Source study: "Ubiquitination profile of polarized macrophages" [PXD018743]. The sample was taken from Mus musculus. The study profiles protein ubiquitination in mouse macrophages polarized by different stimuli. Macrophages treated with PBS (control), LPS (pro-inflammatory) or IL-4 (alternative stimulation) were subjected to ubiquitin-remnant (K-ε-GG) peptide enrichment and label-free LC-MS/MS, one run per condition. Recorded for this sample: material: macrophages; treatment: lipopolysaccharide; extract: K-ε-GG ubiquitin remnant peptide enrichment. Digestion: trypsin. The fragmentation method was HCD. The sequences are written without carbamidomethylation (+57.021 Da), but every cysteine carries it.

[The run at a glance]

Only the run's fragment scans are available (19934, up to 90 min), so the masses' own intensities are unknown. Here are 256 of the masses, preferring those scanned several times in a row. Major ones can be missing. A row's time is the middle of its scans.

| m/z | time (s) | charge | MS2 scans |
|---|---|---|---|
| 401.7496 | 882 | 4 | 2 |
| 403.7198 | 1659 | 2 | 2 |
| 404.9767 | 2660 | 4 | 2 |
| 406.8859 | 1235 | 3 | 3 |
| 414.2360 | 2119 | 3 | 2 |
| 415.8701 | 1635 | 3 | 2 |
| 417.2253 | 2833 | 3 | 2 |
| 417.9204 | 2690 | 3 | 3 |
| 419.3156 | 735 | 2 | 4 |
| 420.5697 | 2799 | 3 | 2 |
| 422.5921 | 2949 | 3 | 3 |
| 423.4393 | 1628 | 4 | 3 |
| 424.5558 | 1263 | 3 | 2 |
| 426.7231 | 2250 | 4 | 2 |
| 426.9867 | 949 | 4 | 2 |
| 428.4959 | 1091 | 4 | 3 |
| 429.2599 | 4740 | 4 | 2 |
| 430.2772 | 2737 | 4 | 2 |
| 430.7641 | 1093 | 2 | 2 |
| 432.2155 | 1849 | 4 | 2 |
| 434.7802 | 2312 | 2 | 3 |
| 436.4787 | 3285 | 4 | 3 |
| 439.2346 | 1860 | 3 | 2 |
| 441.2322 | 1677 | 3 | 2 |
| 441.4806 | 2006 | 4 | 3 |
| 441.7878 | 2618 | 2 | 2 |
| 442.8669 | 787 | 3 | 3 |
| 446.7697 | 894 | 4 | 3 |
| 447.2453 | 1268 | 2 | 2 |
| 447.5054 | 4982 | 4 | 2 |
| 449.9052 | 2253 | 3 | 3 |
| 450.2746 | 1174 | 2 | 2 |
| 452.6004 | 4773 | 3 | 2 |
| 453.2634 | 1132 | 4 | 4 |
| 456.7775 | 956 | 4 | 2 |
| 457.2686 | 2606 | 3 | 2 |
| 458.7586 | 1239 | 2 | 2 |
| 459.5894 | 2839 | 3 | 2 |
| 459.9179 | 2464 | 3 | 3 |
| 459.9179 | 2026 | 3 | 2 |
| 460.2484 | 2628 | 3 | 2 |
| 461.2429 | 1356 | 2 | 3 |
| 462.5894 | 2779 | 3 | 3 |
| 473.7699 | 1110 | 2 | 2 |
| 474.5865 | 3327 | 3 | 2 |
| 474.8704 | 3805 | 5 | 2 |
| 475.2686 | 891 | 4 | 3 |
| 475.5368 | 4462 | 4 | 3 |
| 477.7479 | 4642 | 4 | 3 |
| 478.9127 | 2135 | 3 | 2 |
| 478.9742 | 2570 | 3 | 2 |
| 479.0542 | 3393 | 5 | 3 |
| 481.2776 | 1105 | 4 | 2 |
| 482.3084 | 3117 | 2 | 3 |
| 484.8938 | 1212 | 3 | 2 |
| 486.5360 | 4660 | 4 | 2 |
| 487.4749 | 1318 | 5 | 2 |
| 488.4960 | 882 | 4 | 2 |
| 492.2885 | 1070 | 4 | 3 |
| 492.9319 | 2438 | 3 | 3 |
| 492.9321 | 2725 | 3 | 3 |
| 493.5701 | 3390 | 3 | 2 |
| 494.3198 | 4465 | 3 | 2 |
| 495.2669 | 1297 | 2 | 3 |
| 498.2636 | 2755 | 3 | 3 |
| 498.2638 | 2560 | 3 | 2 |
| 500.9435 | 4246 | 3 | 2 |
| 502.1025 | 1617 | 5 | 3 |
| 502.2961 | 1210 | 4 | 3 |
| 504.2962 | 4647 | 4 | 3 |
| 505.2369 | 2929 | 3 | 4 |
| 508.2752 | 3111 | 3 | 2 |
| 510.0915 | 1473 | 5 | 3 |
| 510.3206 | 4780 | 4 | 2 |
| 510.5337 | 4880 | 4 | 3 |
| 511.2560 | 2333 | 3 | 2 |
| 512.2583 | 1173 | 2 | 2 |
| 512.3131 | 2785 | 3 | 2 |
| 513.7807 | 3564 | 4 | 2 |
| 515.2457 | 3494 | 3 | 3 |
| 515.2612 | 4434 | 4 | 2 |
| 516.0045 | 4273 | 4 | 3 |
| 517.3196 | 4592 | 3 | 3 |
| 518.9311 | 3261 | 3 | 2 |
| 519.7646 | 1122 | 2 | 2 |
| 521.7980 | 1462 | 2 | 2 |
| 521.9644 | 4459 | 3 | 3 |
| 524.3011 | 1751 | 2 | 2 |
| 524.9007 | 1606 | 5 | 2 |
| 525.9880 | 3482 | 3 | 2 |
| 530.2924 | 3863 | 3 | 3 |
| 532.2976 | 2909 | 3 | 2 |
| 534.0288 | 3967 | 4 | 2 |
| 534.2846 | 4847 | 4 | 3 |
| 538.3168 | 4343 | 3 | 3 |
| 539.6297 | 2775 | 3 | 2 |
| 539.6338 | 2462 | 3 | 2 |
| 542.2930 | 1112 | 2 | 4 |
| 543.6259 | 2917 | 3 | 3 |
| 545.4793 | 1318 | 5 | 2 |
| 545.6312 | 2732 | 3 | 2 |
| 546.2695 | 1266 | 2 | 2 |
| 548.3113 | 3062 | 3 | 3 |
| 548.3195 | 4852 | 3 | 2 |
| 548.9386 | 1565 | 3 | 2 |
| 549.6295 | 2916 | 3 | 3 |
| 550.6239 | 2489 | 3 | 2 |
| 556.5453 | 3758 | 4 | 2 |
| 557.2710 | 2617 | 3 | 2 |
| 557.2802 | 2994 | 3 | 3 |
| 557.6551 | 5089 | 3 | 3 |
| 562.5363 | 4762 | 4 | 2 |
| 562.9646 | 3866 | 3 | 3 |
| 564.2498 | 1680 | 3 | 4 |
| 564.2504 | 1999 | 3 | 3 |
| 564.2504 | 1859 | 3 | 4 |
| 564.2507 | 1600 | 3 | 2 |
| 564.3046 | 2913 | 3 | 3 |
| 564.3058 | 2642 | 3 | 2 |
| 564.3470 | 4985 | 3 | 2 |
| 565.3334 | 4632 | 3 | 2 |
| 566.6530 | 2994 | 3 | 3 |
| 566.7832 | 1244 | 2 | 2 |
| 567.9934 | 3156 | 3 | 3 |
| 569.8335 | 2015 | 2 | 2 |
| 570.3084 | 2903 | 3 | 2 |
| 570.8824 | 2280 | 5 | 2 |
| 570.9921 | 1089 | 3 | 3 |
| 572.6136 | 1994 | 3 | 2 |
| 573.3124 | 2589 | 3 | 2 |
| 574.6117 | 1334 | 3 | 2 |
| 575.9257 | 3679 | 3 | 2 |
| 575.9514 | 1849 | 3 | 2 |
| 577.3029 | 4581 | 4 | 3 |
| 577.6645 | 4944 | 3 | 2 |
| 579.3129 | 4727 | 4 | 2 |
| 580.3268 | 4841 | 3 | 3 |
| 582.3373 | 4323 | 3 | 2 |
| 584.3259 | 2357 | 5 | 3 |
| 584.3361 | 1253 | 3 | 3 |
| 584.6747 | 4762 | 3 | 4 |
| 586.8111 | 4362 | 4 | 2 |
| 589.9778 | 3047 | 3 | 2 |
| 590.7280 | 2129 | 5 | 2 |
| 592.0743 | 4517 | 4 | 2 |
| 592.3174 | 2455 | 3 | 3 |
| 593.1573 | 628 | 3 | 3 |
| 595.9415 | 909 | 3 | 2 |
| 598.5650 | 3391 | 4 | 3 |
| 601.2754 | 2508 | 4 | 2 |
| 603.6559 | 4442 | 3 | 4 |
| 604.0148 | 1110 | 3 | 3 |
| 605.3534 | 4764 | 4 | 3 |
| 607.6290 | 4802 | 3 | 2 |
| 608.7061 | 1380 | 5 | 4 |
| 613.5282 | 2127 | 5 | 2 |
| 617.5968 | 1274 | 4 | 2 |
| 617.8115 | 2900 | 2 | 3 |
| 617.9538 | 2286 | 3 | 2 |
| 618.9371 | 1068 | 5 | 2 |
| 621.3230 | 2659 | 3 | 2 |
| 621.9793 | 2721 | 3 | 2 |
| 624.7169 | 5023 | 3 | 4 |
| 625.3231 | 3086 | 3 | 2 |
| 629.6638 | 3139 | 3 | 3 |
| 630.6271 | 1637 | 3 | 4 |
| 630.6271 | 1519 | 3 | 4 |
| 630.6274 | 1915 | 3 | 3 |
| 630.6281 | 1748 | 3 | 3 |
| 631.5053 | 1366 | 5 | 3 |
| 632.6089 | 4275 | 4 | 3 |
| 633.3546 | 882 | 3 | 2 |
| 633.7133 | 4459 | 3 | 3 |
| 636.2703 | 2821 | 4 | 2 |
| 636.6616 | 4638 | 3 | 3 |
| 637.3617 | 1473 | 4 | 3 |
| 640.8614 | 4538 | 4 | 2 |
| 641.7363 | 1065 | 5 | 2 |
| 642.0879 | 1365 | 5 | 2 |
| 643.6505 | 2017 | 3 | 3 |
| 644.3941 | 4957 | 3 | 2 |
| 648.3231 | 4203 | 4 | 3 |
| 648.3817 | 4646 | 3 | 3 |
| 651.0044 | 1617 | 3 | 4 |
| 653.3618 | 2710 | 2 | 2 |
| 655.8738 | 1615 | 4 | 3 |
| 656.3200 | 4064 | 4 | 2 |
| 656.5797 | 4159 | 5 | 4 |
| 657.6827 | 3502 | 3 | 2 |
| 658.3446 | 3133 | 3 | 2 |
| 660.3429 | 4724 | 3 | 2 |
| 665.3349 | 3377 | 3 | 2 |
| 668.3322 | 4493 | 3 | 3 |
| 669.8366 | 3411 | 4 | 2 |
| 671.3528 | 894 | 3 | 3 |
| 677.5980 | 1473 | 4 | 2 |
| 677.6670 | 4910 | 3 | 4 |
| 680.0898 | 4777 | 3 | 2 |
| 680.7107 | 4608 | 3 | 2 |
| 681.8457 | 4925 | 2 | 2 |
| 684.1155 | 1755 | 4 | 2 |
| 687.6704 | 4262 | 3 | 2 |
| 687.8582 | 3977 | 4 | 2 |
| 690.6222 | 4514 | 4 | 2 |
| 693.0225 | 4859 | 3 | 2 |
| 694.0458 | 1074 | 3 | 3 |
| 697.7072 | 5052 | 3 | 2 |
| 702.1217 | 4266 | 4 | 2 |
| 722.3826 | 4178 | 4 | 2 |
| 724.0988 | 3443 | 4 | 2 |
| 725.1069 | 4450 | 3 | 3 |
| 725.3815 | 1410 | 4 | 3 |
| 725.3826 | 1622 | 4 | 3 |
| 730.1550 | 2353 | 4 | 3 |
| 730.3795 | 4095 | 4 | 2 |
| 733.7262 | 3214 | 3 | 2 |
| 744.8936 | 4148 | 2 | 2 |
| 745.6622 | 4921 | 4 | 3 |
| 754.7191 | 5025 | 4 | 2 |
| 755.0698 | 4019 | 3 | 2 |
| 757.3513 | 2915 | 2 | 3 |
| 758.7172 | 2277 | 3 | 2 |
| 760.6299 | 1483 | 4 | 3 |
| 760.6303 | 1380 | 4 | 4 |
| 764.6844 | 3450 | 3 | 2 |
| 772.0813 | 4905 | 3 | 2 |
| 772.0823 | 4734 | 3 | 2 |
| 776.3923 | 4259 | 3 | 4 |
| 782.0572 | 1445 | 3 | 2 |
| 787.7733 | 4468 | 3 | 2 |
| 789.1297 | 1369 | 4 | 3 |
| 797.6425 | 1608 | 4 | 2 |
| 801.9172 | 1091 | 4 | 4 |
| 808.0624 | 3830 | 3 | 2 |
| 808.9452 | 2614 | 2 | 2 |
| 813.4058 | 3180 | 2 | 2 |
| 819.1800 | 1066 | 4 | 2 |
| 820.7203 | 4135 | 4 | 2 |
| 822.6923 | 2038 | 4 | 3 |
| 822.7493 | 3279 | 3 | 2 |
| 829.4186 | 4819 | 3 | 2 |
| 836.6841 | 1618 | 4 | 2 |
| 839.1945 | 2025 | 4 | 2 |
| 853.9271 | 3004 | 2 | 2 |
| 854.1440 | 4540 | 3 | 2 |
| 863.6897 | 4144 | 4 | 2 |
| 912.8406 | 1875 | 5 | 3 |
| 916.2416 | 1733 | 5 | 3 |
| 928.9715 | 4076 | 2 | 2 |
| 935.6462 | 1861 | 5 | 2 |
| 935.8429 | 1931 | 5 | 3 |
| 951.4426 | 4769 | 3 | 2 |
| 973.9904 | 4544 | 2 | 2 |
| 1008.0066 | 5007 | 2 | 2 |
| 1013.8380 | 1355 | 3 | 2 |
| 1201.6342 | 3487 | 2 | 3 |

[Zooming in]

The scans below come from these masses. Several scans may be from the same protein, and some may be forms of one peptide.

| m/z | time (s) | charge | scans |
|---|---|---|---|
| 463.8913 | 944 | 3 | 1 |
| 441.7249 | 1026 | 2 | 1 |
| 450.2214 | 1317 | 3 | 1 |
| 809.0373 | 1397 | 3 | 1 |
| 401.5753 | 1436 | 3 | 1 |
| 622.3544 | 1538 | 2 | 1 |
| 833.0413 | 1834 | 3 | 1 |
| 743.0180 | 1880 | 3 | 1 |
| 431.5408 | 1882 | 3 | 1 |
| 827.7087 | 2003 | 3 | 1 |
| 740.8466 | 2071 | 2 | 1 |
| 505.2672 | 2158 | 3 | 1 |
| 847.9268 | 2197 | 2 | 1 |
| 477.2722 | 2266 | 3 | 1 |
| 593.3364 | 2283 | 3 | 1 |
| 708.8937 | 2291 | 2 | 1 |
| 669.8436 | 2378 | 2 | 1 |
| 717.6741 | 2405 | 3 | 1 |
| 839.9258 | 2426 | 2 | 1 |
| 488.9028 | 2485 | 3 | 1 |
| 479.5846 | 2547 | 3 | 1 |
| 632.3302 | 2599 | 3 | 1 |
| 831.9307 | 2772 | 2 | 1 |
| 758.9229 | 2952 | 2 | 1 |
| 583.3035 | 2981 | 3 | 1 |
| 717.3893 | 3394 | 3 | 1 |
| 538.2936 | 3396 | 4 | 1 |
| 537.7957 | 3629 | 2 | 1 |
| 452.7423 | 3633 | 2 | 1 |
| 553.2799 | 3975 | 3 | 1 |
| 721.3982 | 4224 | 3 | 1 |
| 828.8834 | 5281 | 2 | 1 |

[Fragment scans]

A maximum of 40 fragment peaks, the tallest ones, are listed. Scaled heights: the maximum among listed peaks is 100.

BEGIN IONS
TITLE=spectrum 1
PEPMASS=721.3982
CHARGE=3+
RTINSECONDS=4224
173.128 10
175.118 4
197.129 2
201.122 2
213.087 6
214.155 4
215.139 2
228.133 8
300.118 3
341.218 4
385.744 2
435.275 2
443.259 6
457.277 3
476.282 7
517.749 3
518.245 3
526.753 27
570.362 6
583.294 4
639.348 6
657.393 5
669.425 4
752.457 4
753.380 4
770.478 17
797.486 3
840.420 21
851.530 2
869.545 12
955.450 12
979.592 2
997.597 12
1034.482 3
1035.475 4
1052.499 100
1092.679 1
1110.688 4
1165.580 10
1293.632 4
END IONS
Best hit: SLK[GG]TLLVQLPDSNYSTLR
Probability correct: 0.99
Not ruled out: nothing close
Source protein: GEM-interacting protein (Gmip, Q6PGG2)
Matched peaks: 175.118 -> y1, 476.282 -> y4, 639.348 -> y5, 753.380 -> y6, 840.420 -> y7, 955.450 -> y8, 1052.499 -> y9, 526.753 -> y9(2+), 1165.580 -> y10, 583.294 -> y10(2+), 1293.632 -> y11, 201.122 -> b2, 443.259 -> b3, 657.393 -> b5, 770.478 -> b6, 385.744 -> b6(2+), 869.545 -> b7, 435.275 -> b7(2+), 997.597 -> b8, 1110.688 -> b9, 1034.482 -> y9-H2O, 1035.475 -> y9-NH3, 517.749 -> y9-H2O(2+), 518.245 -> y9-NH3(2+), 752.457 -> b6-H2O, 851.530 -> b7-H2O, 979.592 -> b8-H2O, 1092.679 -> b9-H2O, 173.128 -> a2, 197.129 -> internal-TL-H2O, 213.087 -> internal-PD, 215.139 -> internal-TL, 228.133 -> internal-VQ, 300.118 -> internal-PDS, 341.218 -> internal-LVQ, 457.277 -> internal-LK[GG]T, 570.362 -> internal-LK[GG]TL

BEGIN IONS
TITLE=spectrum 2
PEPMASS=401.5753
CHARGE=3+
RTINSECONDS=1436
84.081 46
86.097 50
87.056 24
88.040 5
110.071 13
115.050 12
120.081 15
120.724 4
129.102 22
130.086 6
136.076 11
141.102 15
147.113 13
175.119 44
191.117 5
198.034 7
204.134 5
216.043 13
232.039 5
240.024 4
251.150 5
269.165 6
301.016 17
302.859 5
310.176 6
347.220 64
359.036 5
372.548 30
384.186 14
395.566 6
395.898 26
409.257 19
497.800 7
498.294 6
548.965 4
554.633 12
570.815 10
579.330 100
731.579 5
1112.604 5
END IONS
Best hit: unidentified

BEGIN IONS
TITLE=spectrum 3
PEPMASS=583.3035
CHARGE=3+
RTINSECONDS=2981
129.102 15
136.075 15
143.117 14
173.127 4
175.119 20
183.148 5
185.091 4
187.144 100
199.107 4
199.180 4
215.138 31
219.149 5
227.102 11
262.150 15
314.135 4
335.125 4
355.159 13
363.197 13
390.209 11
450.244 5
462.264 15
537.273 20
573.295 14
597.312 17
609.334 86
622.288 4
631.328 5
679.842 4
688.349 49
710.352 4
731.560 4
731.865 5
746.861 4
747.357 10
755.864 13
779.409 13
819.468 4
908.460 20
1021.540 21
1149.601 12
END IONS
Best hit: TLASPEQLEK[GG]FQSR
Probability correct: 0.99
Not ruled out: nothing close
Source protein: TSC22 domain family protein 3 (Tsc22d3, Q9Z2S7)
Matched peaks: 175.119 -> y1, 262.150 -> y2, 390.209 -> y3, 537.273 -> y4, 779.409 -> y5, 908.460 -> y6, 1021.540 -> y7, 1149.601 -> y8, 688.349 -> y10(2+), 731.865 -> y11(2+), 215.138 -> b2, 679.842 -> b11(2+), 597.312 -> b10-H2O(2+), 187.144 -> a2, 185.091 -> internal-SP, 199.107 -> internal-PE-CO, 227.102 -> internal-PE, 314.135 -> internal-SPE, 355.159 -> internal-PEQ

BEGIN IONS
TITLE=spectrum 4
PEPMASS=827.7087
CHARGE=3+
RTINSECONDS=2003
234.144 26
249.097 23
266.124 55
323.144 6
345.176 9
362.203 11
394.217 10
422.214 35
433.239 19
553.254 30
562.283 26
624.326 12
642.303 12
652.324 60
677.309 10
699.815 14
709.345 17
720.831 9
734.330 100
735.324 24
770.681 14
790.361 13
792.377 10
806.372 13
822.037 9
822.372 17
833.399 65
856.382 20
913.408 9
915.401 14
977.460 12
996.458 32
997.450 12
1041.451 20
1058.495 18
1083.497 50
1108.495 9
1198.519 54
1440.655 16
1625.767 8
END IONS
Best hit: HQGVMVGM[Oxidation]GQK[GG]DSYVGDEAQSK
Probability correct: 0.99
Not ruled out: nothing close
Source protein: Actin, cytoplasmic 1 (Actb, P60710) (or a close relative)
Matched peaks: 234.144 -> y2, 362.203 -> y3, 433.239 -> y4, 562.283 -> y5, 677.309 -> y6, 734.330 -> y7, 833.399 -> y8, 996.458 -> y9, 1083.497 -> y10, 1198.519 -> y11, 1440.655 -> y12, 720.831 -> y12(2+), 915.401 -> y16(2+), 1108.495 -> y20(2+), 266.124 -> b2, 323.144 -> b3, 422.214 -> b4, 553.254 -> b5, 652.324 -> b6, 709.345 -> b7, 856.382 -> b8, 913.408 -> b9, 1041.451 -> b10, 642.303 -> b11(2+), 699.815 -> b12(2+), 345.176 -> y3-NH3, 249.097 -> b2-NH3, 792.377 -> b8-CH4SO, 977.460 -> b10-CH4SO, 394.217 -> a4, 624.326 -> a6, 806.372 -> prec-CH4SO(3+), 822.037 -> prec-NH3(3+), 822.372 -> prec-NH3(3+) iso1

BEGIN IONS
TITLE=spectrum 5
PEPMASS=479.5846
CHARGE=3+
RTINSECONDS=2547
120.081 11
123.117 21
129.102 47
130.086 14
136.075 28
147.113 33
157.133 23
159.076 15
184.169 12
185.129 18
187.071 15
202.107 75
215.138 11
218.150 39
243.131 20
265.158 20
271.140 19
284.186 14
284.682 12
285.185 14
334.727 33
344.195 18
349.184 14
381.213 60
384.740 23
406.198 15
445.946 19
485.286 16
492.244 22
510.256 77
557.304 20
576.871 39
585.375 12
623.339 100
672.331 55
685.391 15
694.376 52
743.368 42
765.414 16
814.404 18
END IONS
Best hit: TK[GG]GGVDAALEYAK
Probability correct: 0.99
Not ruled out: nothing close
Source protein: GEM-interacting protein (Gmip, Q6PGG2)
Matched peaks: 147.113 -> y1, 218.150 -> y2, 381.213 -> y3, 510.256 -> y4, 623.339 -> y5, 694.376 -> y6, 765.414 -> y7, 344.195 -> b2, 557.304 -> b5, 672.331 -> b6, 743.368 -> b7, 814.404 -> b8, 129.102 -> y1-H2O, 130.086 -> y1-NH3, 492.244 -> y4-H2O, 157.133 -> internal-AL-CO, 159.076 -> internal-DA-CO, 185.129 -> internal-AL, 187.071 -> internal-DA, 406.198 -> internal-LEY, 136.075 -> imm(Y)

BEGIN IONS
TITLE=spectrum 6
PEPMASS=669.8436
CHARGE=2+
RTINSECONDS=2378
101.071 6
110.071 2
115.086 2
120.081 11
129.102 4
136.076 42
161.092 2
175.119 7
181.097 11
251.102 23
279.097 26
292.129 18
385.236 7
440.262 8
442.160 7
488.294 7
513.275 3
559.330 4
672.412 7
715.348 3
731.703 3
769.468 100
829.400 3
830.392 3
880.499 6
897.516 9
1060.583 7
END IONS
Best hit: DYYQPLAAK[GG]R
Probability correct: 0.99
Not ruled out: nothing close
Source protein: GEM-interacting protein (Gmip, Q6PGG2)
Matched peaks: 175.119 -> y1, 488.294 -> y3, 559.330 -> y4, 672.412 -> y5, 769.468 -> y6, 385.236 -> y6(2+), 897.516 -> y7, 1060.583 -> y8, 279.097 -> b2, 442.160 -> b3, 880.499 -> y7-NH3, 251.102 -> a2, 292.129 -> internal-YQ, 101.071 -> imm(Q), 136.076 -> imm(Y)

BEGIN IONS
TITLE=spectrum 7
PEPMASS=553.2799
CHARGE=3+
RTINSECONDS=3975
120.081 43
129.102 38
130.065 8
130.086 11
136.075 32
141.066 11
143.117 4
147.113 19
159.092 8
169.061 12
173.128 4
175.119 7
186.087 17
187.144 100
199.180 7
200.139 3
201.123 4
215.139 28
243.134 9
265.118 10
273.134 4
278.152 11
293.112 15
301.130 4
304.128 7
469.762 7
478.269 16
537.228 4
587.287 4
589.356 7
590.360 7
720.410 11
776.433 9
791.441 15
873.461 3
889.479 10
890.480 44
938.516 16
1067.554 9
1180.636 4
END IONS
Best hit: ANYELEFAK[GG]SIMK
Probability correct: 0.99
Not ruled out: nothing close
Source protein: GEM-interacting protein (Gmip, Q6PGG2)
Matched peaks: 147.113 -> y1, 278.152 -> y2, 478.269 -> y4, 720.410 -> y5, 791.441 -> y6, 938.516 -> y7, 469.762 -> y7(2+), 1067.554 -> y8, 1180.636 -> y9, 186.087 -> b2, 129.102 -> y1-H2O, 130.086 -> y1-NH3, 169.061 -> b2-NH3, 120.081 -> imm(F), 136.075 -> imm(Y)

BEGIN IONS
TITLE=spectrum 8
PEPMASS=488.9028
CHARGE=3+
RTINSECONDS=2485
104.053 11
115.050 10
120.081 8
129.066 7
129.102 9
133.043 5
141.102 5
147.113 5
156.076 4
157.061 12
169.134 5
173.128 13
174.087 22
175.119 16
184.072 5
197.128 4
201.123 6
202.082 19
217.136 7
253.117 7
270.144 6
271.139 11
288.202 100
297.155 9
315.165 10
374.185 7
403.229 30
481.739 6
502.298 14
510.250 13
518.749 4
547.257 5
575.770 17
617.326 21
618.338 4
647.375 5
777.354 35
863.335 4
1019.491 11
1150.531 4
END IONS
Best hit: NSIMK[GG]CDVDIR
Probability correct: 0.99
Not ruled out: nothing close
Source protein: Actin, cytoplasmic 1 (Actb, P60710) (or a close relative)
Matched peaks: 175.119 -> y1, 288.202 -> y2, 403.229 -> y3, 502.298 -> y4, 617.326 -> y5, 777.354 -> y6, 1019.491 -> y7, 510.250 -> y7(2+), 1150.531 -> y8, 575.770 -> y8(2+), 202.082 -> b2, 315.165 -> b3, 184.072 -> b2-H2O, 297.155 -> b3-H2O, 174.087 -> a2, 173.128 -> internal-SI-CO, 201.123 -> internal-SI, 374.185 -> internal-MK[GG], 104.053 -> imm(M), 133.043 -> imm(C(cam))

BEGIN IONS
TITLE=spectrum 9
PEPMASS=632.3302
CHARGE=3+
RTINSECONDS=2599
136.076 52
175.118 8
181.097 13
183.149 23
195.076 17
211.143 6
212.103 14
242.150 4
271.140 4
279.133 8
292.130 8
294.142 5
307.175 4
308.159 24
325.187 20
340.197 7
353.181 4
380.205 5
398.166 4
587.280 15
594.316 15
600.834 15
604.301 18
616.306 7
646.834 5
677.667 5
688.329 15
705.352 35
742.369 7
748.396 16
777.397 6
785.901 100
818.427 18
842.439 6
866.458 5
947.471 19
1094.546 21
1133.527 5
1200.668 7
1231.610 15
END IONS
Best hit: NPLPK[GG]HFEITQETAR
Probability correct: 0.99
Not ruled out: nothing close
Source protein: GEM-interacting protein (Gmip, Q6PGG2)
Matched peaks: 175.118 -> y1, 604.301 -> y5, 705.352 -> y6, 353.181 -> y6(2+), 818.427 -> y7, 947.471 -> y8, 1094.546 -> y9, 1231.610 -> y10, 616.306 -> y10(2+), 785.901 -> y12(2+), 842.439 -> y13(2+), 594.316 -> y14(3+), 212.103 -> b2, 325.187 -> b3, 587.280 -> y5-NH3, 294.142 -> y5-NH3(2+), 688.329 -> y6-NH3, 195.076 -> b2-NH3, 307.175 -> b3-H2O, 308.159 -> b3-NH3, 183.149 -> internal-PL-CO, 211.143 -> internal-PL, 340.197 -> internal-PK[GG], 380.205 -> internal-K[GG]H

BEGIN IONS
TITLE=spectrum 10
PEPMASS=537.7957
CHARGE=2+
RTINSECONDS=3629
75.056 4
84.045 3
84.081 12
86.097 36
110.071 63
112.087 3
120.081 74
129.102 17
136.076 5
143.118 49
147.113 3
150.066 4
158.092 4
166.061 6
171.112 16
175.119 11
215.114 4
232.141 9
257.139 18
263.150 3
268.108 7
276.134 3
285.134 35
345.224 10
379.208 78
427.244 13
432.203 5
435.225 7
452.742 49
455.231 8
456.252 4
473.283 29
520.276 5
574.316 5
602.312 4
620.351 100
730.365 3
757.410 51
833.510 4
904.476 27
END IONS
Best hit: GIFHFQLGR
Probability correct: 0.99
Not ruled out: nothing close
Source protein: RNA polymerase II subunit A C-terminal domain phosphatase (Ctdp1, Q7TSG2)
Matched peaks: 175.119 -> y1, 232.141 -> y2, 345.224 -> y3, 473.283 -> y4, 620.351 -> y5, 757.410 -> y6, 379.208 -> y6(2+), 904.476 -> y7, 452.742 -> y7(2+), 171.112 -> b2, 602.312 -> b5, 730.365 -> b6, 158.092 -> y1-NH3, 215.114 -> y2-NH3, 456.252 -> y4-NH3, 143.118 -> a2, 574.316 -> a5, 257.139 -> internal-FH-CO, 276.134 -> internal-FQ, 285.134 -> internal-FH, 432.203 -> internal-FHF, 84.045 -> imm(Q-NH3), 86.097 -> imm(L/I), 110.071 -> imm(H), 112.087 -> imm(R-NH3), 120.081 -> imm(F)

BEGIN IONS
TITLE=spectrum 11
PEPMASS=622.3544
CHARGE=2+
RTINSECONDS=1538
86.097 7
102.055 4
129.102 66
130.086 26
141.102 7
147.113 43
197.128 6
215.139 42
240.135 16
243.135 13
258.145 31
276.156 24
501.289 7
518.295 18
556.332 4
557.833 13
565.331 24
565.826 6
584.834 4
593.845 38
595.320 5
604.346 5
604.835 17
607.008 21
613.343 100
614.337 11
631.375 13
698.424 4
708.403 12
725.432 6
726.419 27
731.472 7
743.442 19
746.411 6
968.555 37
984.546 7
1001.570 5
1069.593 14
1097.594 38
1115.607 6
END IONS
Best hit: EIVRDIK[GG]EK
Probability correct: 0.99
Not ruled out: nothing close
Source protein: Actin, cytoplasmic 1 (Actb, P60710) (or a close relative)
Matched peaks: 147.113 -> y1, 276.156 -> y2, 518.295 -> y3, 631.375 -> y4, 746.411 -> y5, 1001.570 -> y7, 501.289 -> y7(2+), 557.833 -> y8(2+), 243.135 -> b2, 726.419 -> b6, 968.555 -> b7, 1097.594 -> b8, 129.102 -> y1-H2O, 130.086 -> y1-NH3, 258.145 -> y2-H2O, 984.546 -> y7-NH3, 595.320 -> b5-H2O, 708.403 -> b6-H2O, 102.055 -> a1, 215.139 -> a2, 698.424 -> a6, 613.343 -> prec-H2O(2+), 86.097 -> imm(L/I)

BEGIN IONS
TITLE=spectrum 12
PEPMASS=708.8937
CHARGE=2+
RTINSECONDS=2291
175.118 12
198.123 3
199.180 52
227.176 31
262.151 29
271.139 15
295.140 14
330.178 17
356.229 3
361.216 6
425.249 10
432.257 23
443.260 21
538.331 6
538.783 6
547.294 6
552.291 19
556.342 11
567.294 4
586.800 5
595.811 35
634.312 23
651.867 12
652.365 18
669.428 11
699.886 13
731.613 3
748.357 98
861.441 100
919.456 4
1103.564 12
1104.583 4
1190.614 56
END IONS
Best hit: LLSK[GG]LNSDAVSR
Probability correct: 0.99
Not ruled out: nothing close
Source protein: GEM-interacting protein (Gmip, Q6PGG2)
Matched peaks: 175.118 -> y1, 262.151 -> y2, 361.216 -> y3, 432.257 -> y4, 547.294 -> y5, 634.312 -> y6, 748.357 -> y7, 861.441 -> y8, 1103.564 -> y9, 552.291 -> y9(2+), 1190.614 -> y10, 595.811 -> y10(2+), 227.176 -> b2, 556.342 -> b4, 669.428 -> b5, 586.800 -> y10-H2O(2+), 538.331 -> b4-H2O, 199.180 -> a2, 699.886 -> prec-H2O(2+), 330.178 -> internal-SK[GG], 356.229 -> internal-K[GG]L, 425.249 -> internal-LSK[GG]-H2O, 443.260 -> internal-LSK[GG]

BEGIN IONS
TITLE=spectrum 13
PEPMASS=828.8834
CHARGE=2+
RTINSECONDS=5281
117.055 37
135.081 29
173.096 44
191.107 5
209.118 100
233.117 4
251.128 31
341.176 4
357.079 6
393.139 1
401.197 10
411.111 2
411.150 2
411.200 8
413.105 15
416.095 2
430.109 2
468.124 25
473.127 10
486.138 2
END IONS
Best hit: unassigned

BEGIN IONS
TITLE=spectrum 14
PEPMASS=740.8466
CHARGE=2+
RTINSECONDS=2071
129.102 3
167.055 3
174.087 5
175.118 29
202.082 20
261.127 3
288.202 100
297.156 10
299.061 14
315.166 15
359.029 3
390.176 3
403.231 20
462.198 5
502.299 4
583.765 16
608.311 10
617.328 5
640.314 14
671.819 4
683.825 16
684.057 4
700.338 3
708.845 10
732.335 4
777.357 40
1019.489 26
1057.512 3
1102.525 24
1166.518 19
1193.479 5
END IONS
Relative to scan 8, the neutral mass is about 15.99 Da heavier. Recurring here: that scan's b3, y1, y2, y3, y4, y5, y6 and y7. Moved by the same mass, divided by the ion's charge: that scan's y8 to 1166.518, y8(2+) to 583.765.
Best hit: NSIM[Oxidation]K[GG]CDVDIR
Probability correct: 0.99
Not ruled out: nothing close
Source protein: Actin, cytoplasmic 1 (Actb, P60710) (or a close relative)
Matched peaks: 175.118 -> y1, 288.202 -> y2, 403.231 -> y3, 502.299 -> y4, 617.328 -> y5, 777.357 -> y6, 1019.489 -> y7, 1166.518 -> y8, 583.765 -> y8(2+), 640.314 -> y9(2+), 683.825 -> y10(2+), 202.082 -> b2, 315.166 -> b3, 462.198 -> b4, 1193.479 -> b9, 1102.525 -> y8-CH4SO, 608.311 -> y9-CH4SO(2+), 297.156 -> b3-H2O, 174.087 -> a2, 708.845 -> prec-CH4SO(2+), 732.335 -> prec-NH3(2+), 261.127 -> internal-IM[Oxidation]

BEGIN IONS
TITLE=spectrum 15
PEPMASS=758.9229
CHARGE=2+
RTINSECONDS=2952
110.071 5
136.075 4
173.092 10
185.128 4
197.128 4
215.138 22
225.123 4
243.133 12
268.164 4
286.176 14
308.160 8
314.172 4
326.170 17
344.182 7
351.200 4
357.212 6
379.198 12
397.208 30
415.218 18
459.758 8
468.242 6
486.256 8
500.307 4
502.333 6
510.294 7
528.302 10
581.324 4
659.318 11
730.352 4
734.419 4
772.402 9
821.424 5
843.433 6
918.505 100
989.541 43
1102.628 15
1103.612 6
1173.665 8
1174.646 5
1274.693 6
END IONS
Best hit: EITALAPSTMK[GG]IK
Probability correct: 0.75
Not ruled out: EITALAPSTMKIK[GG], 0.25
Source protein: Actin, cytoplasmic 1 (Actb, P60710) (or a close relative)
Matched peaks for the first candidate: 502.333 -> y3, 734.419 -> y5, 918.505 -> y7, 459.758 -> y7(2+), 989.541 -> y8, 1102.628 -> y9, 1173.665 -> y10, 243.133 -> b2, 344.182 -> b3, 415.218 -> b4, 528.302 -> b5, 225.123 -> b2-H2O, 326.170 -> b3-H2O, 397.208 -> b4-H2O, 510.294 -> b5-H2O, 581.324 -> b6-H2O, 215.138 -> a2, 500.307 -> a5, 173.092 -> internal-TA, 185.128 -> internal-AL, 268.164 -> internal-ITA-H2O, 286.176 -> internal-ITA, 357.212 -> internal-TALA, 659.318 -> internal-PSTMK[GG], 772.402 -> internal-PSTMK[GG]I

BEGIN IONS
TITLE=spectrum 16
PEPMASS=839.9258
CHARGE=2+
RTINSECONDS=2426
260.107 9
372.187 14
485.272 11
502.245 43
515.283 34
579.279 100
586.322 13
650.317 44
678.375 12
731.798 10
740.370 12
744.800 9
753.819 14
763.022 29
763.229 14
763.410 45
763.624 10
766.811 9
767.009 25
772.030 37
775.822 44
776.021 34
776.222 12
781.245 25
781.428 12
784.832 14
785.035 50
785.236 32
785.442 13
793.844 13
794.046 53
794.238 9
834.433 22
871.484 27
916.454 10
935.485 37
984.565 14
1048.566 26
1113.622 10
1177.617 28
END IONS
Best hit: MQK[GG]EITALAPSTM[Oxidation]K
Probability correct: 0.99
Not ruled out: nothing close
Source protein: Actin, cytoplasmic 1 (Actb, P60710) (or a close relative)
Matched peaks: 579.279 -> y5, 650.317 -> y6, 763.410 -> y7, 834.433 -> y8, 935.485 -> y9, 1048.566 -> y10, 1177.617 -> y11, 260.107 -> b2, 502.245 -> b3, 916.454 -> b7, 515.283 -> b8(2+), 586.322 -> y6-CH4SO, 871.484 -> y9-CH4SO, 984.565 -> y10-CH4SO, 372.187 -> internal-K[GG]E, 485.272 -> internal-K[GG]EI

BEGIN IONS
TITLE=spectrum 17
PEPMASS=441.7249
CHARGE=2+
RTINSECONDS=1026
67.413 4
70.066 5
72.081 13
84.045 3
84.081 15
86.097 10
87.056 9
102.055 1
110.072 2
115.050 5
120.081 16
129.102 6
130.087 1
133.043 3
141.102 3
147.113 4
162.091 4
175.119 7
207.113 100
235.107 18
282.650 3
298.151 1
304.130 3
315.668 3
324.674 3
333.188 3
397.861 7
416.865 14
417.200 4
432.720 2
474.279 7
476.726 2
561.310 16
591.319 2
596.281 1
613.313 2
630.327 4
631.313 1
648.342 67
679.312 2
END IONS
Best hit: SFSSGK[GG]R
Probability correct: 0.95
Not ruled out: nothing close
Source protein: WD40 repeat-containing protein SMU1 (Smu1, Q3UKJ7)
Matched peaks: 175.119 -> y1, 474.279 -> y3, 561.310 -> y4, 648.342 -> y5, 324.674 -> y5(2+), 235.107 -> b2, 630.327 -> y5-H2O, 631.313 -> y5-NH3, 315.668 -> y5-H2O(2+), 304.130 -> b3-H2O, 207.113 -> a2, 432.720 -> prec-H2O(2+), 120.081 -> imm(F)

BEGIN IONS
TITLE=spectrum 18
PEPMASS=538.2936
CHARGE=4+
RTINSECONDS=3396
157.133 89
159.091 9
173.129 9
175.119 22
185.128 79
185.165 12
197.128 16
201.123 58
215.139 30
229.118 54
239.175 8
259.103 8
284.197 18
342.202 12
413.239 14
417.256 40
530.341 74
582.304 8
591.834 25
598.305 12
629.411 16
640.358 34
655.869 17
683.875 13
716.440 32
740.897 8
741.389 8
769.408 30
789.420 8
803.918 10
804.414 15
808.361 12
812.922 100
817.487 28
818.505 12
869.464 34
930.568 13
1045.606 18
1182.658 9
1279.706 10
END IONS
Best hit: ALVELSGNSPHDITSVLK[GG]R
Probability correct: 0.99
Not ruled out: nothing close
Source protein: GEM-interacting protein (Gmip, Q6PGG2)
Matched peaks: 175.119 -> y1, 417.256 -> y2, 530.341 -> y3, 629.411 -> y4, 716.440 -> y5, 817.487 -> y6, 930.568 -> y7, 1045.606 -> y8, 1182.658 -> y9, 591.834 -> y9(2+), 1279.706 -> y10, 640.358 -> y10(2+), 683.875 -> y11(2+), 740.897 -> y12(2+), 769.408 -> y13(2+), 812.922 -> y14(2+), 869.464 -> y15(2+), 185.128 -> b2, 284.197 -> b3, 413.239 -> b4, 803.918 -> y14-H2O(2+), 804.414 -> y14-NH3(2+), 157.133 -> a2, 173.129 -> internal-LS-CO, 197.128 -> internal-IT-H2O, 201.123 -> internal-LS, 215.139 -> internal-IT, 229.118 -> internal-VE, 259.103 -> internal-SGN, 342.202 -> internal-LVE

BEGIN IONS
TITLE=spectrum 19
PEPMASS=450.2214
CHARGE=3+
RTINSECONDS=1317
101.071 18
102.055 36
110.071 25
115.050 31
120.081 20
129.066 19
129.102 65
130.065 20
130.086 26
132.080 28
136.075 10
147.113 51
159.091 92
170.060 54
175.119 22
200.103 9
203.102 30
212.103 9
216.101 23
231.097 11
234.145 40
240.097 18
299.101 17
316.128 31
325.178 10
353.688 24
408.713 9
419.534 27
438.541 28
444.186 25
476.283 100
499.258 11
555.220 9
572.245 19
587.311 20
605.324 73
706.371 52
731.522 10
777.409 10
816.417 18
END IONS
Best hit: WEQAGATEK[GG]SK
Probability correct: 0.99
Not ruled out: nothing close
Source protein: Histocompatibility 2, Q region locus 4 (H2-Q4, Q8HWB2)
Matched peaks: 147.113 -> y1, 234.145 -> y2, 476.283 -> y3, 605.324 -> y4, 706.371 -> y5, 353.688 -> y5(2+), 777.409 -> y6, 316.128 -> b2, 444.186 -> b3, 572.245 -> b5, 129.102 -> y1-H2O, 130.086 -> y1-NH3, 587.311 -> y4-H2O, 816.417 -> y7-H2O, 408.713 -> y7-H2O(2+), 555.220 -> b5-NH3, 129.066 -> internal-AG, 200.103 -> internal-QA, 203.102 -> internal-TE-CO, 231.097 -> internal-TE, 101.071 -> imm(Q), 102.055 -> imm(E), 159.091 -> imm(W)

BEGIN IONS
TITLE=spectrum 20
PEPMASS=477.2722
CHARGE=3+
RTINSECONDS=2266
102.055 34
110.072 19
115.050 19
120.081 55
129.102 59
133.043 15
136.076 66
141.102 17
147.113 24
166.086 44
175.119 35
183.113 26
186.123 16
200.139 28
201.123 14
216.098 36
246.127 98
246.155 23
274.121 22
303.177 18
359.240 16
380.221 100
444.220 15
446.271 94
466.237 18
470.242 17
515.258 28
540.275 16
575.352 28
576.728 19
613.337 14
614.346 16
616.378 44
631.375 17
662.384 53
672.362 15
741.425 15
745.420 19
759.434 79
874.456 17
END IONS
Best hit: TNLATGLPSSK[GG]VK
Probability correct: 0.90
Not ruled out: nothing close
Source protein: Transmembrane protein 230 (Tmem230, Q8CIB6)
Matched peaks: 147.113 -> y1, 575.352 -> y4, 662.384 -> y5, 759.434 -> y6, 380.221 -> y6(2+), 216.098 -> b2, 129.102 -> y1-H2O, 741.425 -> y6-H2O, 540.275 -> b6-H2O

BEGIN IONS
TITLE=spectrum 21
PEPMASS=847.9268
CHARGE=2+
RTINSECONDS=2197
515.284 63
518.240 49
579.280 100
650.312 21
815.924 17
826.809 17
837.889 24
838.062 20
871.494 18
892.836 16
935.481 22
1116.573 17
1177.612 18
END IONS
Against scan 16, this peptide measures about 16.00 Da heavier. Shared peaks include scan 16's y5, y6, y9 and y11. Shifted by that mass: that scan's b3 to 518.240.
Best hit: M[Oxidation]QK[GG]EITALAPSTM[Oxidation]K
Probability correct: 0.90
Not ruled out: nothing close
Source protein: Actin, cytoplasmic 1 (Actb, P60710) (or a close relative)
Matched peaks: 579.280 -> y5, 650.312 -> y6, 935.481 -> y9, 1177.612 -> y11, 518.240 -> b3, 1116.573 -> b9, 515.284 -> y5-CH4SO, 815.924 -> prec-CH4SO(2+)

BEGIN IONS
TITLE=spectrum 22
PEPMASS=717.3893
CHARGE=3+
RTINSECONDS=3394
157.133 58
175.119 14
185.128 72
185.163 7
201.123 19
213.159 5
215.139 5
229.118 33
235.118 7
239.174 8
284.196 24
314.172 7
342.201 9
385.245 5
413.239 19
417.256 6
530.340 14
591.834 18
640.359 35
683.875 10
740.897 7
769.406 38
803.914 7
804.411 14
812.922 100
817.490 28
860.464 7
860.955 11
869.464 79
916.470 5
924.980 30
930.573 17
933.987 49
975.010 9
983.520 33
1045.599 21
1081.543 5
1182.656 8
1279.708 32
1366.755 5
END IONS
Same neutral mass as scan 18, at another charge and at about the same time. The peaks in common include scan 18's y9(2+), y10, y10(2+), y11(2+), y12(2+), y13(2+), y14(2+) and y15(2+).
Best hit: ALVELSGNSPHDITSVLK[GG]R
Probability correct: 0.99
Not ruled out: nothing close
Source protein: GEM-interacting protein (Gmip, Q6PGG2)
Matched peaks: 175.119 -> y1, 417.256 -> y2, 530.340 -> y3, 817.490 -> y6, 930.573 -> y7, 1045.599 -> y8, 1182.656 -> y9, 591.834 -> y9(2+), 1279.708 -> y10, 640.359 -> y10(2+), 683.875 -> y11(2+), 740.897 -> y12(2+), 769.406 -> y13(2+), 812.922 -> y14(2+), 869.464 -> y15(2+), 933.987 -> y16(2+), 983.520 -> y17(2+), 185.128 -> b2, 284.196 -> b3, 413.239 -> b4, 803.914 -> y14-H2O(2+), 804.411 -> y14-NH3(2+), 860.464 -> y15-H2O(2+), 860.955 -> y15-NH3(2+), 924.980 -> y16-H2O(2+), 975.010 -> y17-NH3(2+), 157.133 -> a2, 385.245 -> a4, 185.163 -> internal-LV-CO, 201.123 -> internal-LS, 213.159 -> internal-LV, 215.139 -> internal-IT, 229.118 -> internal-VE, 235.118 -> internal-PH, 342.201 -> internal-LVE

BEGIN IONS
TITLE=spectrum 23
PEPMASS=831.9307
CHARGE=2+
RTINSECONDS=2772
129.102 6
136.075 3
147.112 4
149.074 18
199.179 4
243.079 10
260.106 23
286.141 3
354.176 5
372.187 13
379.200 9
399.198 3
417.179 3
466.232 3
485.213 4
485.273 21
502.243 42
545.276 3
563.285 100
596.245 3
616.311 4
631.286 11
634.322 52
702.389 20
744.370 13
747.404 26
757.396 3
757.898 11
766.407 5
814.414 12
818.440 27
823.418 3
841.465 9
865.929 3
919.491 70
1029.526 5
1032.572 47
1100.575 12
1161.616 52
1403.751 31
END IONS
Relative to scan 16, the neutral mass is about 15.99 Da lighter. Shared peaks include scan 16's b2 and b3. Shifted by that mass: that scan's y5 to 563.285, y6 to 634.322, y7 to 747.404, y8 to 818.440, y9 to 919.491.
Best hit: MQK[GG]EITALAPSTMK
Probability correct: 0.99
Not ruled out: nothing close
Source protein: Actin, cytoplasmic 1 (Actb, P60710) (or a close relative)
Matched peaks: 147.112 -> y1, 379.200 -> y3, 466.232 -> y4, 563.285 -> y5, 634.322 -> y6, 747.404 -> y7, 818.440 -> y8, 919.491 -> y9, 1032.572 -> y10, 1161.616 -> y11, 1403.751 -> y12, 766.407 -> y13(2+), 260.106 -> b2, 502.243 -> b3, 631.286 -> b4, 744.370 -> b5, 1100.575 -> b9, 129.102 -> y1-H2O, 545.276 -> y5-H2O, 616.311 -> y6-H2O, 757.898 -> y13-NH3(2+), 243.079 -> b2-NH3, 485.213 -> b3-NH3, 823.418 -> prec-NH3(2+), 286.141 -> internal-PST, 354.176 -> internal-K[GG]E-H2O, 372.187 -> internal-K[GG]E, 417.179 -> internal-PSTM, 485.273 -> internal-K[GG]EI

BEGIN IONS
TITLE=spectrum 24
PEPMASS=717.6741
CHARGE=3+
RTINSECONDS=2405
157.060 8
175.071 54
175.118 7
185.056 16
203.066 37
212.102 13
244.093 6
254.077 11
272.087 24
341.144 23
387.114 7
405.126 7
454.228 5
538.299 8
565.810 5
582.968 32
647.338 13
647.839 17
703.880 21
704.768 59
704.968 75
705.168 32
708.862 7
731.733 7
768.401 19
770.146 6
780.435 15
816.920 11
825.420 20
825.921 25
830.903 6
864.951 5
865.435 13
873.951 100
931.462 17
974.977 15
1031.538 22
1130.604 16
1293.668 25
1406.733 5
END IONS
Best hit: DSSDPNELYVNHK[GG]VYTR
Probability correct: 0.99
Not ruled out: nothing close
Source protein: DNA-directed RNA polymerases I and III subunit RPAC1 (Polr1c, P52432)
Matched peaks: 175.118 -> y1, 538.299 -> y4, 780.435 -> y5, 1031.538 -> y7, 1130.604 -> y8, 565.810 -> y8(2+), 1293.668 -> y9, 647.338 -> y9(2+), 703.880 -> y10(2+), 768.401 -> y11(2+), 825.420 -> y12(2+), 873.951 -> y13(2+), 931.462 -> y14(2+), 974.977 -> y15(2+), 203.066 -> b2, 405.126 -> b4, 864.951 -> y13-H2O(2+), 865.435 -> y13-NH3(2+), 185.056 -> b2-H2O, 272.087 -> b3-H2O, 387.114 -> b4-H2O, 175.071 -> a2, 212.102 -> internal-PN, 244.093 -> internal-NE, 341.144 -> internal-PNE, 454.228 -> internal-PNEL, 647.839 -> y9(2+) iso1, 825.921 -> y12(2+) iso1

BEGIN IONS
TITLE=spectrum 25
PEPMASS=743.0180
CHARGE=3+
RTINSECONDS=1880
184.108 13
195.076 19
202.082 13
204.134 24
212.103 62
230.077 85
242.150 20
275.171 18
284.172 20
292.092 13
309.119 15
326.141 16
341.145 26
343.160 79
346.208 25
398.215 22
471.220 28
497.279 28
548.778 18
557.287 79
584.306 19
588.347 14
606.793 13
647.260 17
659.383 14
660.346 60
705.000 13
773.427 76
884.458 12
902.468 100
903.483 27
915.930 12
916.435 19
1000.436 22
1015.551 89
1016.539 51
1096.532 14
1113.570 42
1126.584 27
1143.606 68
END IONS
Best hit: NPNAAK[GG]DSSDPNELYVNHK
Probability correct: 0.99
Not ruled out: nothing close
Source protein: DNA-directed RNA polymerases I and III subunit RPAC1 (Polr1c, P52432)
Matched peaks: 284.172 -> y2, 398.215 -> y3, 497.279 -> y4, 660.346 -> y5, 773.427 -> y6, 902.468 -> y7, 1113.570 -> y9, 557.287 -> y9(2+), 915.930 -> y15(2+), 705.000 -> y18(3+), 212.103 -> b2, 326.141 -> b3, 884.458 -> y7-H2O, 1096.532 -> y9-NH3, 548.778 -> y9-NH3(2+), 195.076 -> b2-NH3, 309.119 -> b3-NH3, 184.108 -> a2, 341.145 -> internal-PNE, 916.435 -> y15(2+) iso1

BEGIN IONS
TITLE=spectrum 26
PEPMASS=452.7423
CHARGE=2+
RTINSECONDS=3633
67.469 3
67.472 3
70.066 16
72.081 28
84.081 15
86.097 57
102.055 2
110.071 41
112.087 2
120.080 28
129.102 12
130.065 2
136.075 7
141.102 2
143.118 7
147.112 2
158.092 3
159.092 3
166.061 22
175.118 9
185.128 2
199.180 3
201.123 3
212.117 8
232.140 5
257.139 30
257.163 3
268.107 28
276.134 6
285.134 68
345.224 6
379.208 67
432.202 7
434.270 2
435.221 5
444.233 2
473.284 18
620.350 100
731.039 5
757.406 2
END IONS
Compared with scan 10, this peptide measures about 170.11 Da lighter. Recurring here: scan 10's y1, y2, y3, y4, y5, y6 and y6(2+). Moved by the same mass: that scan's b5 to 432.202 (b3 here).
Best hit: FHFQLGR
Probability correct: 0.99
Not ruled out: nothing close
Source protein: RNA polymerase II subunit A C-terminal domain phosphatase (Ctdp1, Q7TSG2)
Matched peaks: 175.118 -> y1, 232.140 -> y2, 345.224 -> y3, 473.284 -> y4, 620.350 -> y5, 757.406 -> y6, 379.208 -> y6(2+), 285.134 -> b2, 432.202 -> b3, 158.092 -> y1-NH3, 257.139 -> a2, 444.233 -> prec-NH3(2+), 276.134 -> internal-FQ, 86.097 -> imm(L/I), 110.071 -> imm(H), 112.087 -> imm(R-NH3), 120.080 -> imm(F)

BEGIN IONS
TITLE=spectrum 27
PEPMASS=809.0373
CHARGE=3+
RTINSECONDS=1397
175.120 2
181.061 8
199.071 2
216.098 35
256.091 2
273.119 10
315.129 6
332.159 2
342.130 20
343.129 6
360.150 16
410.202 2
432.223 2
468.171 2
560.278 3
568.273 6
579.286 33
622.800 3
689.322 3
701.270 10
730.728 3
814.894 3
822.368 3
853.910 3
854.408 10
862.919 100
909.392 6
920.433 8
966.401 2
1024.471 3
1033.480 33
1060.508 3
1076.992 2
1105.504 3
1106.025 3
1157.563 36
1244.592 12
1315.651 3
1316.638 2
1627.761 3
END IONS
Best hit: SQGSPEDPPSQASPGSNK[GG]QQER
Probability correct: 0.99
Not ruled out: nothing close
Source protein: GEM-interacting protein (Gmip, Q6PGG2)
Matched peaks: 175.120 -> y1, 432.223 -> y3, 560.278 -> y4, 1060.508 -> y8, 1157.563 -> y9, 579.286 -> y9(2+), 1244.592 -> y10, 622.800 -> y10(2+), 1315.651 -> y11, 1627.761 -> y14, 862.919 -> y15(2+), 920.433 -> y16(2+), 1033.480 -> y18(2+), 1076.992 -> y19(2+), 1105.504 -> y20(2+), 216.098 -> b2, 273.119 -> b3, 360.150 -> b4, 701.270 -> b7, 853.910 -> y15-H2O(2+), 854.408 -> y15-NH3(2+), 1024.471 -> y18-H2O(2+), 199.071 -> b2-NH3, 256.091 -> b3-NH3, 343.129 -> b4-NH3, 332.159 -> a4, 342.130 -> internal-PED, 410.202 -> internal-PPSQ, 568.273 -> internal-PPSQAS

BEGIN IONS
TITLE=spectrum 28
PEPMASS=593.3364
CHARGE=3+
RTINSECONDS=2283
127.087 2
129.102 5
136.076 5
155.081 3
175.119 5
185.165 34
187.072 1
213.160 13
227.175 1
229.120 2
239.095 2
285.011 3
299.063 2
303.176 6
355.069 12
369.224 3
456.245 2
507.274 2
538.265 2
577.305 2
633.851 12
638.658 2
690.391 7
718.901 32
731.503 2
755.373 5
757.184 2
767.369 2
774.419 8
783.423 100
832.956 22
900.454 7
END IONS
Best hit: IVEGILK[GG]RPPEEQR
Probability correct: 0.99
Not ruled out: nothing close
Source protein: Elongin-B (Elob, P62869)
Matched peaks: 175.119 -> y1, 303.176 -> y2, 755.373 -> y6, 456.245 -> y7(2+), 577.305 -> y8(2+), 633.851 -> y9(2+), 690.391 -> y10(2+), 718.901 -> y11(2+), 783.423 -> y12(2+), 832.956 -> y13(2+), 213.160 -> b2, 774.419 -> y12-H2O(2+), 185.165 -> a2, 187.072 -> internal-EG, 227.175 -> internal-IL, 229.120 -> internal-VE

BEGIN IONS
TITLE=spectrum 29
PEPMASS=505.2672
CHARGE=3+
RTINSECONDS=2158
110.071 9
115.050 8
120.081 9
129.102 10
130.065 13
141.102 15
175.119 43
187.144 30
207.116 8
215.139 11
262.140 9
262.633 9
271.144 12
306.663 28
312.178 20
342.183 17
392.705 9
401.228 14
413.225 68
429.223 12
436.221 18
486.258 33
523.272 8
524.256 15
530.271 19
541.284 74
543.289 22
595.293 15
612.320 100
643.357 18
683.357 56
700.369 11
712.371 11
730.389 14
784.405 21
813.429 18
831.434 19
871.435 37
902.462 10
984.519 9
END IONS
Best hit: K[GG]WTLSTAAQTHR
Probability correct: 0.99
Not ruled out: nothing close
Source protein: GEM-interacting protein (Gmip, Q6PGG2)
Matched peaks: 175.119 -> y1, 312.178 -> y2, 413.225 -> y3, 207.116 -> y3(2+), 541.284 -> y4, 271.144 -> y4(2+), 612.320 -> y5, 306.663 -> y5(2+), 683.357 -> y6, 342.183 -> y6(2+), 784.405 -> y7, 392.705 -> y7(2+), 871.435 -> y8, 436.221 -> y8(2+), 984.519 -> y9, 543.289 -> y10(2+), 429.223 -> b2, 530.271 -> b3, 643.357 -> b4, 730.389 -> b5, 831.434 -> b6, 902.462 -> b7, 523.272 -> y4-H2O, 524.256 -> y4-NH3, 262.140 -> y4-H2O(2+), 262.633 -> y4-NH3(2+), 595.293 -> y5-NH3, 712.371 -> b5-H2O, 813.429 -> b6-H2O, 401.228 -> a2, 187.144 -> internal-TL-CO, 215.139 -> internal-TL, 110.071 -> imm(H)

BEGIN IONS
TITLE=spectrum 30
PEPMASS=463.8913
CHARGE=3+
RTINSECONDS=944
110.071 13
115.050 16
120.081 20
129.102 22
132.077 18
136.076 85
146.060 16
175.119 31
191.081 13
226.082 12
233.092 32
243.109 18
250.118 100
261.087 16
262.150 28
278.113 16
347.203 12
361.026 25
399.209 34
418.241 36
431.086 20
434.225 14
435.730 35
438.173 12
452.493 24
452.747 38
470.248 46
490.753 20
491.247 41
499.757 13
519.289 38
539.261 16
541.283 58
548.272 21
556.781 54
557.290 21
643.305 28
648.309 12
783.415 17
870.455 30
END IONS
Best hit: NYNQSK[GG]AAHSR
Probability correct: 0.99
Not ruled out: nothing close
Source protein: Chromodomain-helicase-DNA-binding protein 9 (Chd9, Q8BYH8)
Matched peaks: 175.119 -> y1, 262.150 -> y2, 399.209 -> y3, 470.248 -> y4, 541.283 -> y5, 783.415 -> y6, 870.455 -> y7, 435.730 -> y7(2+), 499.757 -> y8(2+), 556.781 -> y9(2+), 278.113 -> b2, 490.753 -> y8-H2O(2+), 491.247 -> y8-NH3(2+), 548.272 -> y9-NH3(2+), 261.087 -> b2-NH3, 250.118 -> a2, 243.109 -> internal-NQ, 110.071 -> imm(H), 136.076 -> imm(Y)

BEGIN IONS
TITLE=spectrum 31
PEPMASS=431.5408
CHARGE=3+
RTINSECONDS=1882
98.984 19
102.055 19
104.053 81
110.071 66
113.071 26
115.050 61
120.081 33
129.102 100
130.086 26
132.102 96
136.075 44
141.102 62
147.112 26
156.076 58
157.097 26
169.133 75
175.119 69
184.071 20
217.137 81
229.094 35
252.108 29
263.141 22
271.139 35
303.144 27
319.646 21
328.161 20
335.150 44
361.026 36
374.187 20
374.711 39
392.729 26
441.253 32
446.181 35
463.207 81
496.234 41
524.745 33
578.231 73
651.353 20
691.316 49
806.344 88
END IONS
Best hit: IMK[GG]DLDQCR
Probability correct: 0.99
Not ruled out: nothing close
Source protein: Protein S100-A10 (S100a10, P08207)
Matched peaks: 175.119 -> y1, 335.150 -> y2, 463.207 -> y3, 578.231 -> y4, 691.316 -> y5, 806.344 -> y6, 524.745 -> y7(2+), 446.181 -> y3-NH3, 217.137 -> a2, 104.053 -> imm(M)

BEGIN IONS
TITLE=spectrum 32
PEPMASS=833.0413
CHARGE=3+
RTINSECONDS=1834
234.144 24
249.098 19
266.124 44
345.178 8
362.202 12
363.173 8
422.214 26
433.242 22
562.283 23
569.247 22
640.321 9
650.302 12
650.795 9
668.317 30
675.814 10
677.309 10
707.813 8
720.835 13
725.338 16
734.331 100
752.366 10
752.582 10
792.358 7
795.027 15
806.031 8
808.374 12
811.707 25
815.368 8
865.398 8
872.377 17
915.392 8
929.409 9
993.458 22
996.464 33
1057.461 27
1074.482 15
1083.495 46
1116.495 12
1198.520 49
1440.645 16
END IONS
Against scan 4, this peptide measures about 16.00 Da heavier. Recurring here: that scan's y6, y7, y9, y10, y11, y12, y12(2+) and y16(2+). Moved by the same mass: that scan's b5 to 569.247, b6 to 668.317, b7 to 725.338, b8 to 872.377, b10 to 1057.461.
Best hit: HQGVM[Oxidation]VGM[Oxidation]GQK[GG]DSYVGDEAQSK
Probability correct: 0.99
Not ruled out: nothing close
Source protein: Actin, cytoplasmic 1 (Actb, P60710) (or a close relative)
Matched peaks: 234.144 -> y2, 362.202 -> y3, 433.242 -> y4, 562.283 -> y5, 677.309 -> y6, 734.331 -> y7, 996.464 -> y9, 1083.495 -> y10, 1198.520 -> y11, 1440.645 -> y12, 720.835 -> y12(2+), 915.392 -> y16(2+), 1116.495 -> y20(2+), 266.124 -> b2, 422.214 -> b4, 569.247 -> b5, 668.317 -> b6, 725.338 -> b7, 363.173 -> b7(2+), 872.377 -> b8, 1057.461 -> b10, 650.302 -> b11(2+), 707.813 -> b12(2+), 345.178 -> y3-NH3, 249.098 -> b2-NH3, 808.374 -> b8-CH4SO, 865.398 -> b9-CH4SO, 993.458 -> b10-CH4SO, 640.321 -> a6, 811.707 -> prec-CH4SO(3+)

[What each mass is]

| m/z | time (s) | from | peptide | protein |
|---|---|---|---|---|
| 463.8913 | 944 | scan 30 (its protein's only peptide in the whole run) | NYNQSK[GG]AAHSR | Chd9 (rests on one peptide) |
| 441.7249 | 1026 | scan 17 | SFSSGK[GG]R | Smu1 |
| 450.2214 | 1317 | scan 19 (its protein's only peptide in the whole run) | WEQAGATEK[GG]SK | H2-Q4 (rests on one peptide) |
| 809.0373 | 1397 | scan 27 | SQGSPEDPPSQASPGSNK[GG]QQER | Gmip |
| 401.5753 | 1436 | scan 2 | unassigned | - |
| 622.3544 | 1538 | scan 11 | EIVRDIK[GG]EK | Actb (or a close relative) |
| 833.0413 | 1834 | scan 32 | HQGVM[Oxidation]VGM[Oxidation]GQK[GG]DSYVGDEAQSK | Actb (or a close relative) |
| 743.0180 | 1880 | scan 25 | NPNAAK[GG]DSSDPNELYVNHK | Polr1c |
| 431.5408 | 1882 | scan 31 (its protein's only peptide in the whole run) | IMK[GG]DLDQCR | S100a10 (rests on one peptide) |
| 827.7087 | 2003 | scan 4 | HQGVMVGM[Oxidation]GQK[GG]DSYVGDEAQSK | Actb (or a close relative) |
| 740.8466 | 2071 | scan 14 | NSIM[Oxidation]K[GG]CDVDIR | Actb (or a close relative) |
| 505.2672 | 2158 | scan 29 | K[GG]WTLSTAAQTHR | Gmip |
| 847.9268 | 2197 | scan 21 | M[Oxidation]QK[GG]EITALAPSTM[Oxidation]K | Actb (or a close relative) |
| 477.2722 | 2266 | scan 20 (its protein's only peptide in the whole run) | TNLATGLPSSK[GG]VK | Tmem230 (rests on one peptide) |
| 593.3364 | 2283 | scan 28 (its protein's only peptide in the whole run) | IVEGILK[GG]RPPEEQR | Elob (rests on one peptide) |
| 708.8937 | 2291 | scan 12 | LLSK[GG]LNSDAVSR | Gmip |
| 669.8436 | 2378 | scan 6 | DYYQPLAAK[GG]R | Gmip |
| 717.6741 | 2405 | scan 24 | DSSDPNELYVNHK[GG]VYTR | Polr1c |
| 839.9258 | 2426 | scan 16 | MQK[GG]EITALAPSTM[Oxidation]K | Actb (or a close relative) |
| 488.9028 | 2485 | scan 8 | NSIMK[GG]CDVDIR | Actb (or a close relative) |
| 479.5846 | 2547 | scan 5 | TK[GG]GGVDAALEYAK | Gmip |
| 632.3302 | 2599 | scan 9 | NPLPK[GG]HFEITQETAR | Gmip |
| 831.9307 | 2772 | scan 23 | MQK[GG]EITALAPSTMK | Actb (or a close relative) |
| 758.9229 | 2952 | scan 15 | EITALAPSTMK[GG]IK (site uncertain) | Actb (or a close relative) |
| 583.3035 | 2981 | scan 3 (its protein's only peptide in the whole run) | TLASPEQLEK[GG]FQSR | Tsc22d3 (rests on one peptide) |
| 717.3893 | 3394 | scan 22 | ALVELSGNSPHDITSVLK[GG]R | Gmip |
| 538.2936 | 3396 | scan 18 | ALVELSGNSPHDITSVLK[GG]R | Gmip |
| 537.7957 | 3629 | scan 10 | GIFHFQLGR | Ctdp1 |
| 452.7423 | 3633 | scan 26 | FHFQLGR | Ctdp1 |
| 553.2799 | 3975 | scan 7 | ANYELEFAK[GG]SIMK | Gmip |
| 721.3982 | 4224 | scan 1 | SLK[GG]TLLVQLPDSNYSTLR | Gmip |
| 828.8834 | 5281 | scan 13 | unassigned | - |

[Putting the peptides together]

- Scans 1, 5, 6, 7, 9, 12, 18, 22, 27 and 29: 9 peptides of GEM-interacting protein (Gmip, Q6PGG2). These scans cover residues 94-106, 123-135, 180-189, 235-256, 483-494, 606-624, 669-686 and 929-955 of its 971 residues.
- Scans 4, 8, 11, 14, 15, 16, 21, 23 and 32: 5 peptides of Actin, cytoplasmic 1 (Actb, P60710). These scans cover residues 40-61, 207-215, 280-290 and 313-328 of its 375 residues. Each could also come from a close relative.
- Scans 10 and 26: 2 peptides of RNA polymerase II subunit A C-terminal domain phosphatase (Ctdp1, Q7TSG2). These scans cover residues 208-216 of its 960 residues.
- Scans 24 and 25: 2 peptides of DNA-directed RNA polymerases I and III subunit RPAC1 (Polr1c, P52432). These scans cover residues 149-171 of its 346 residues.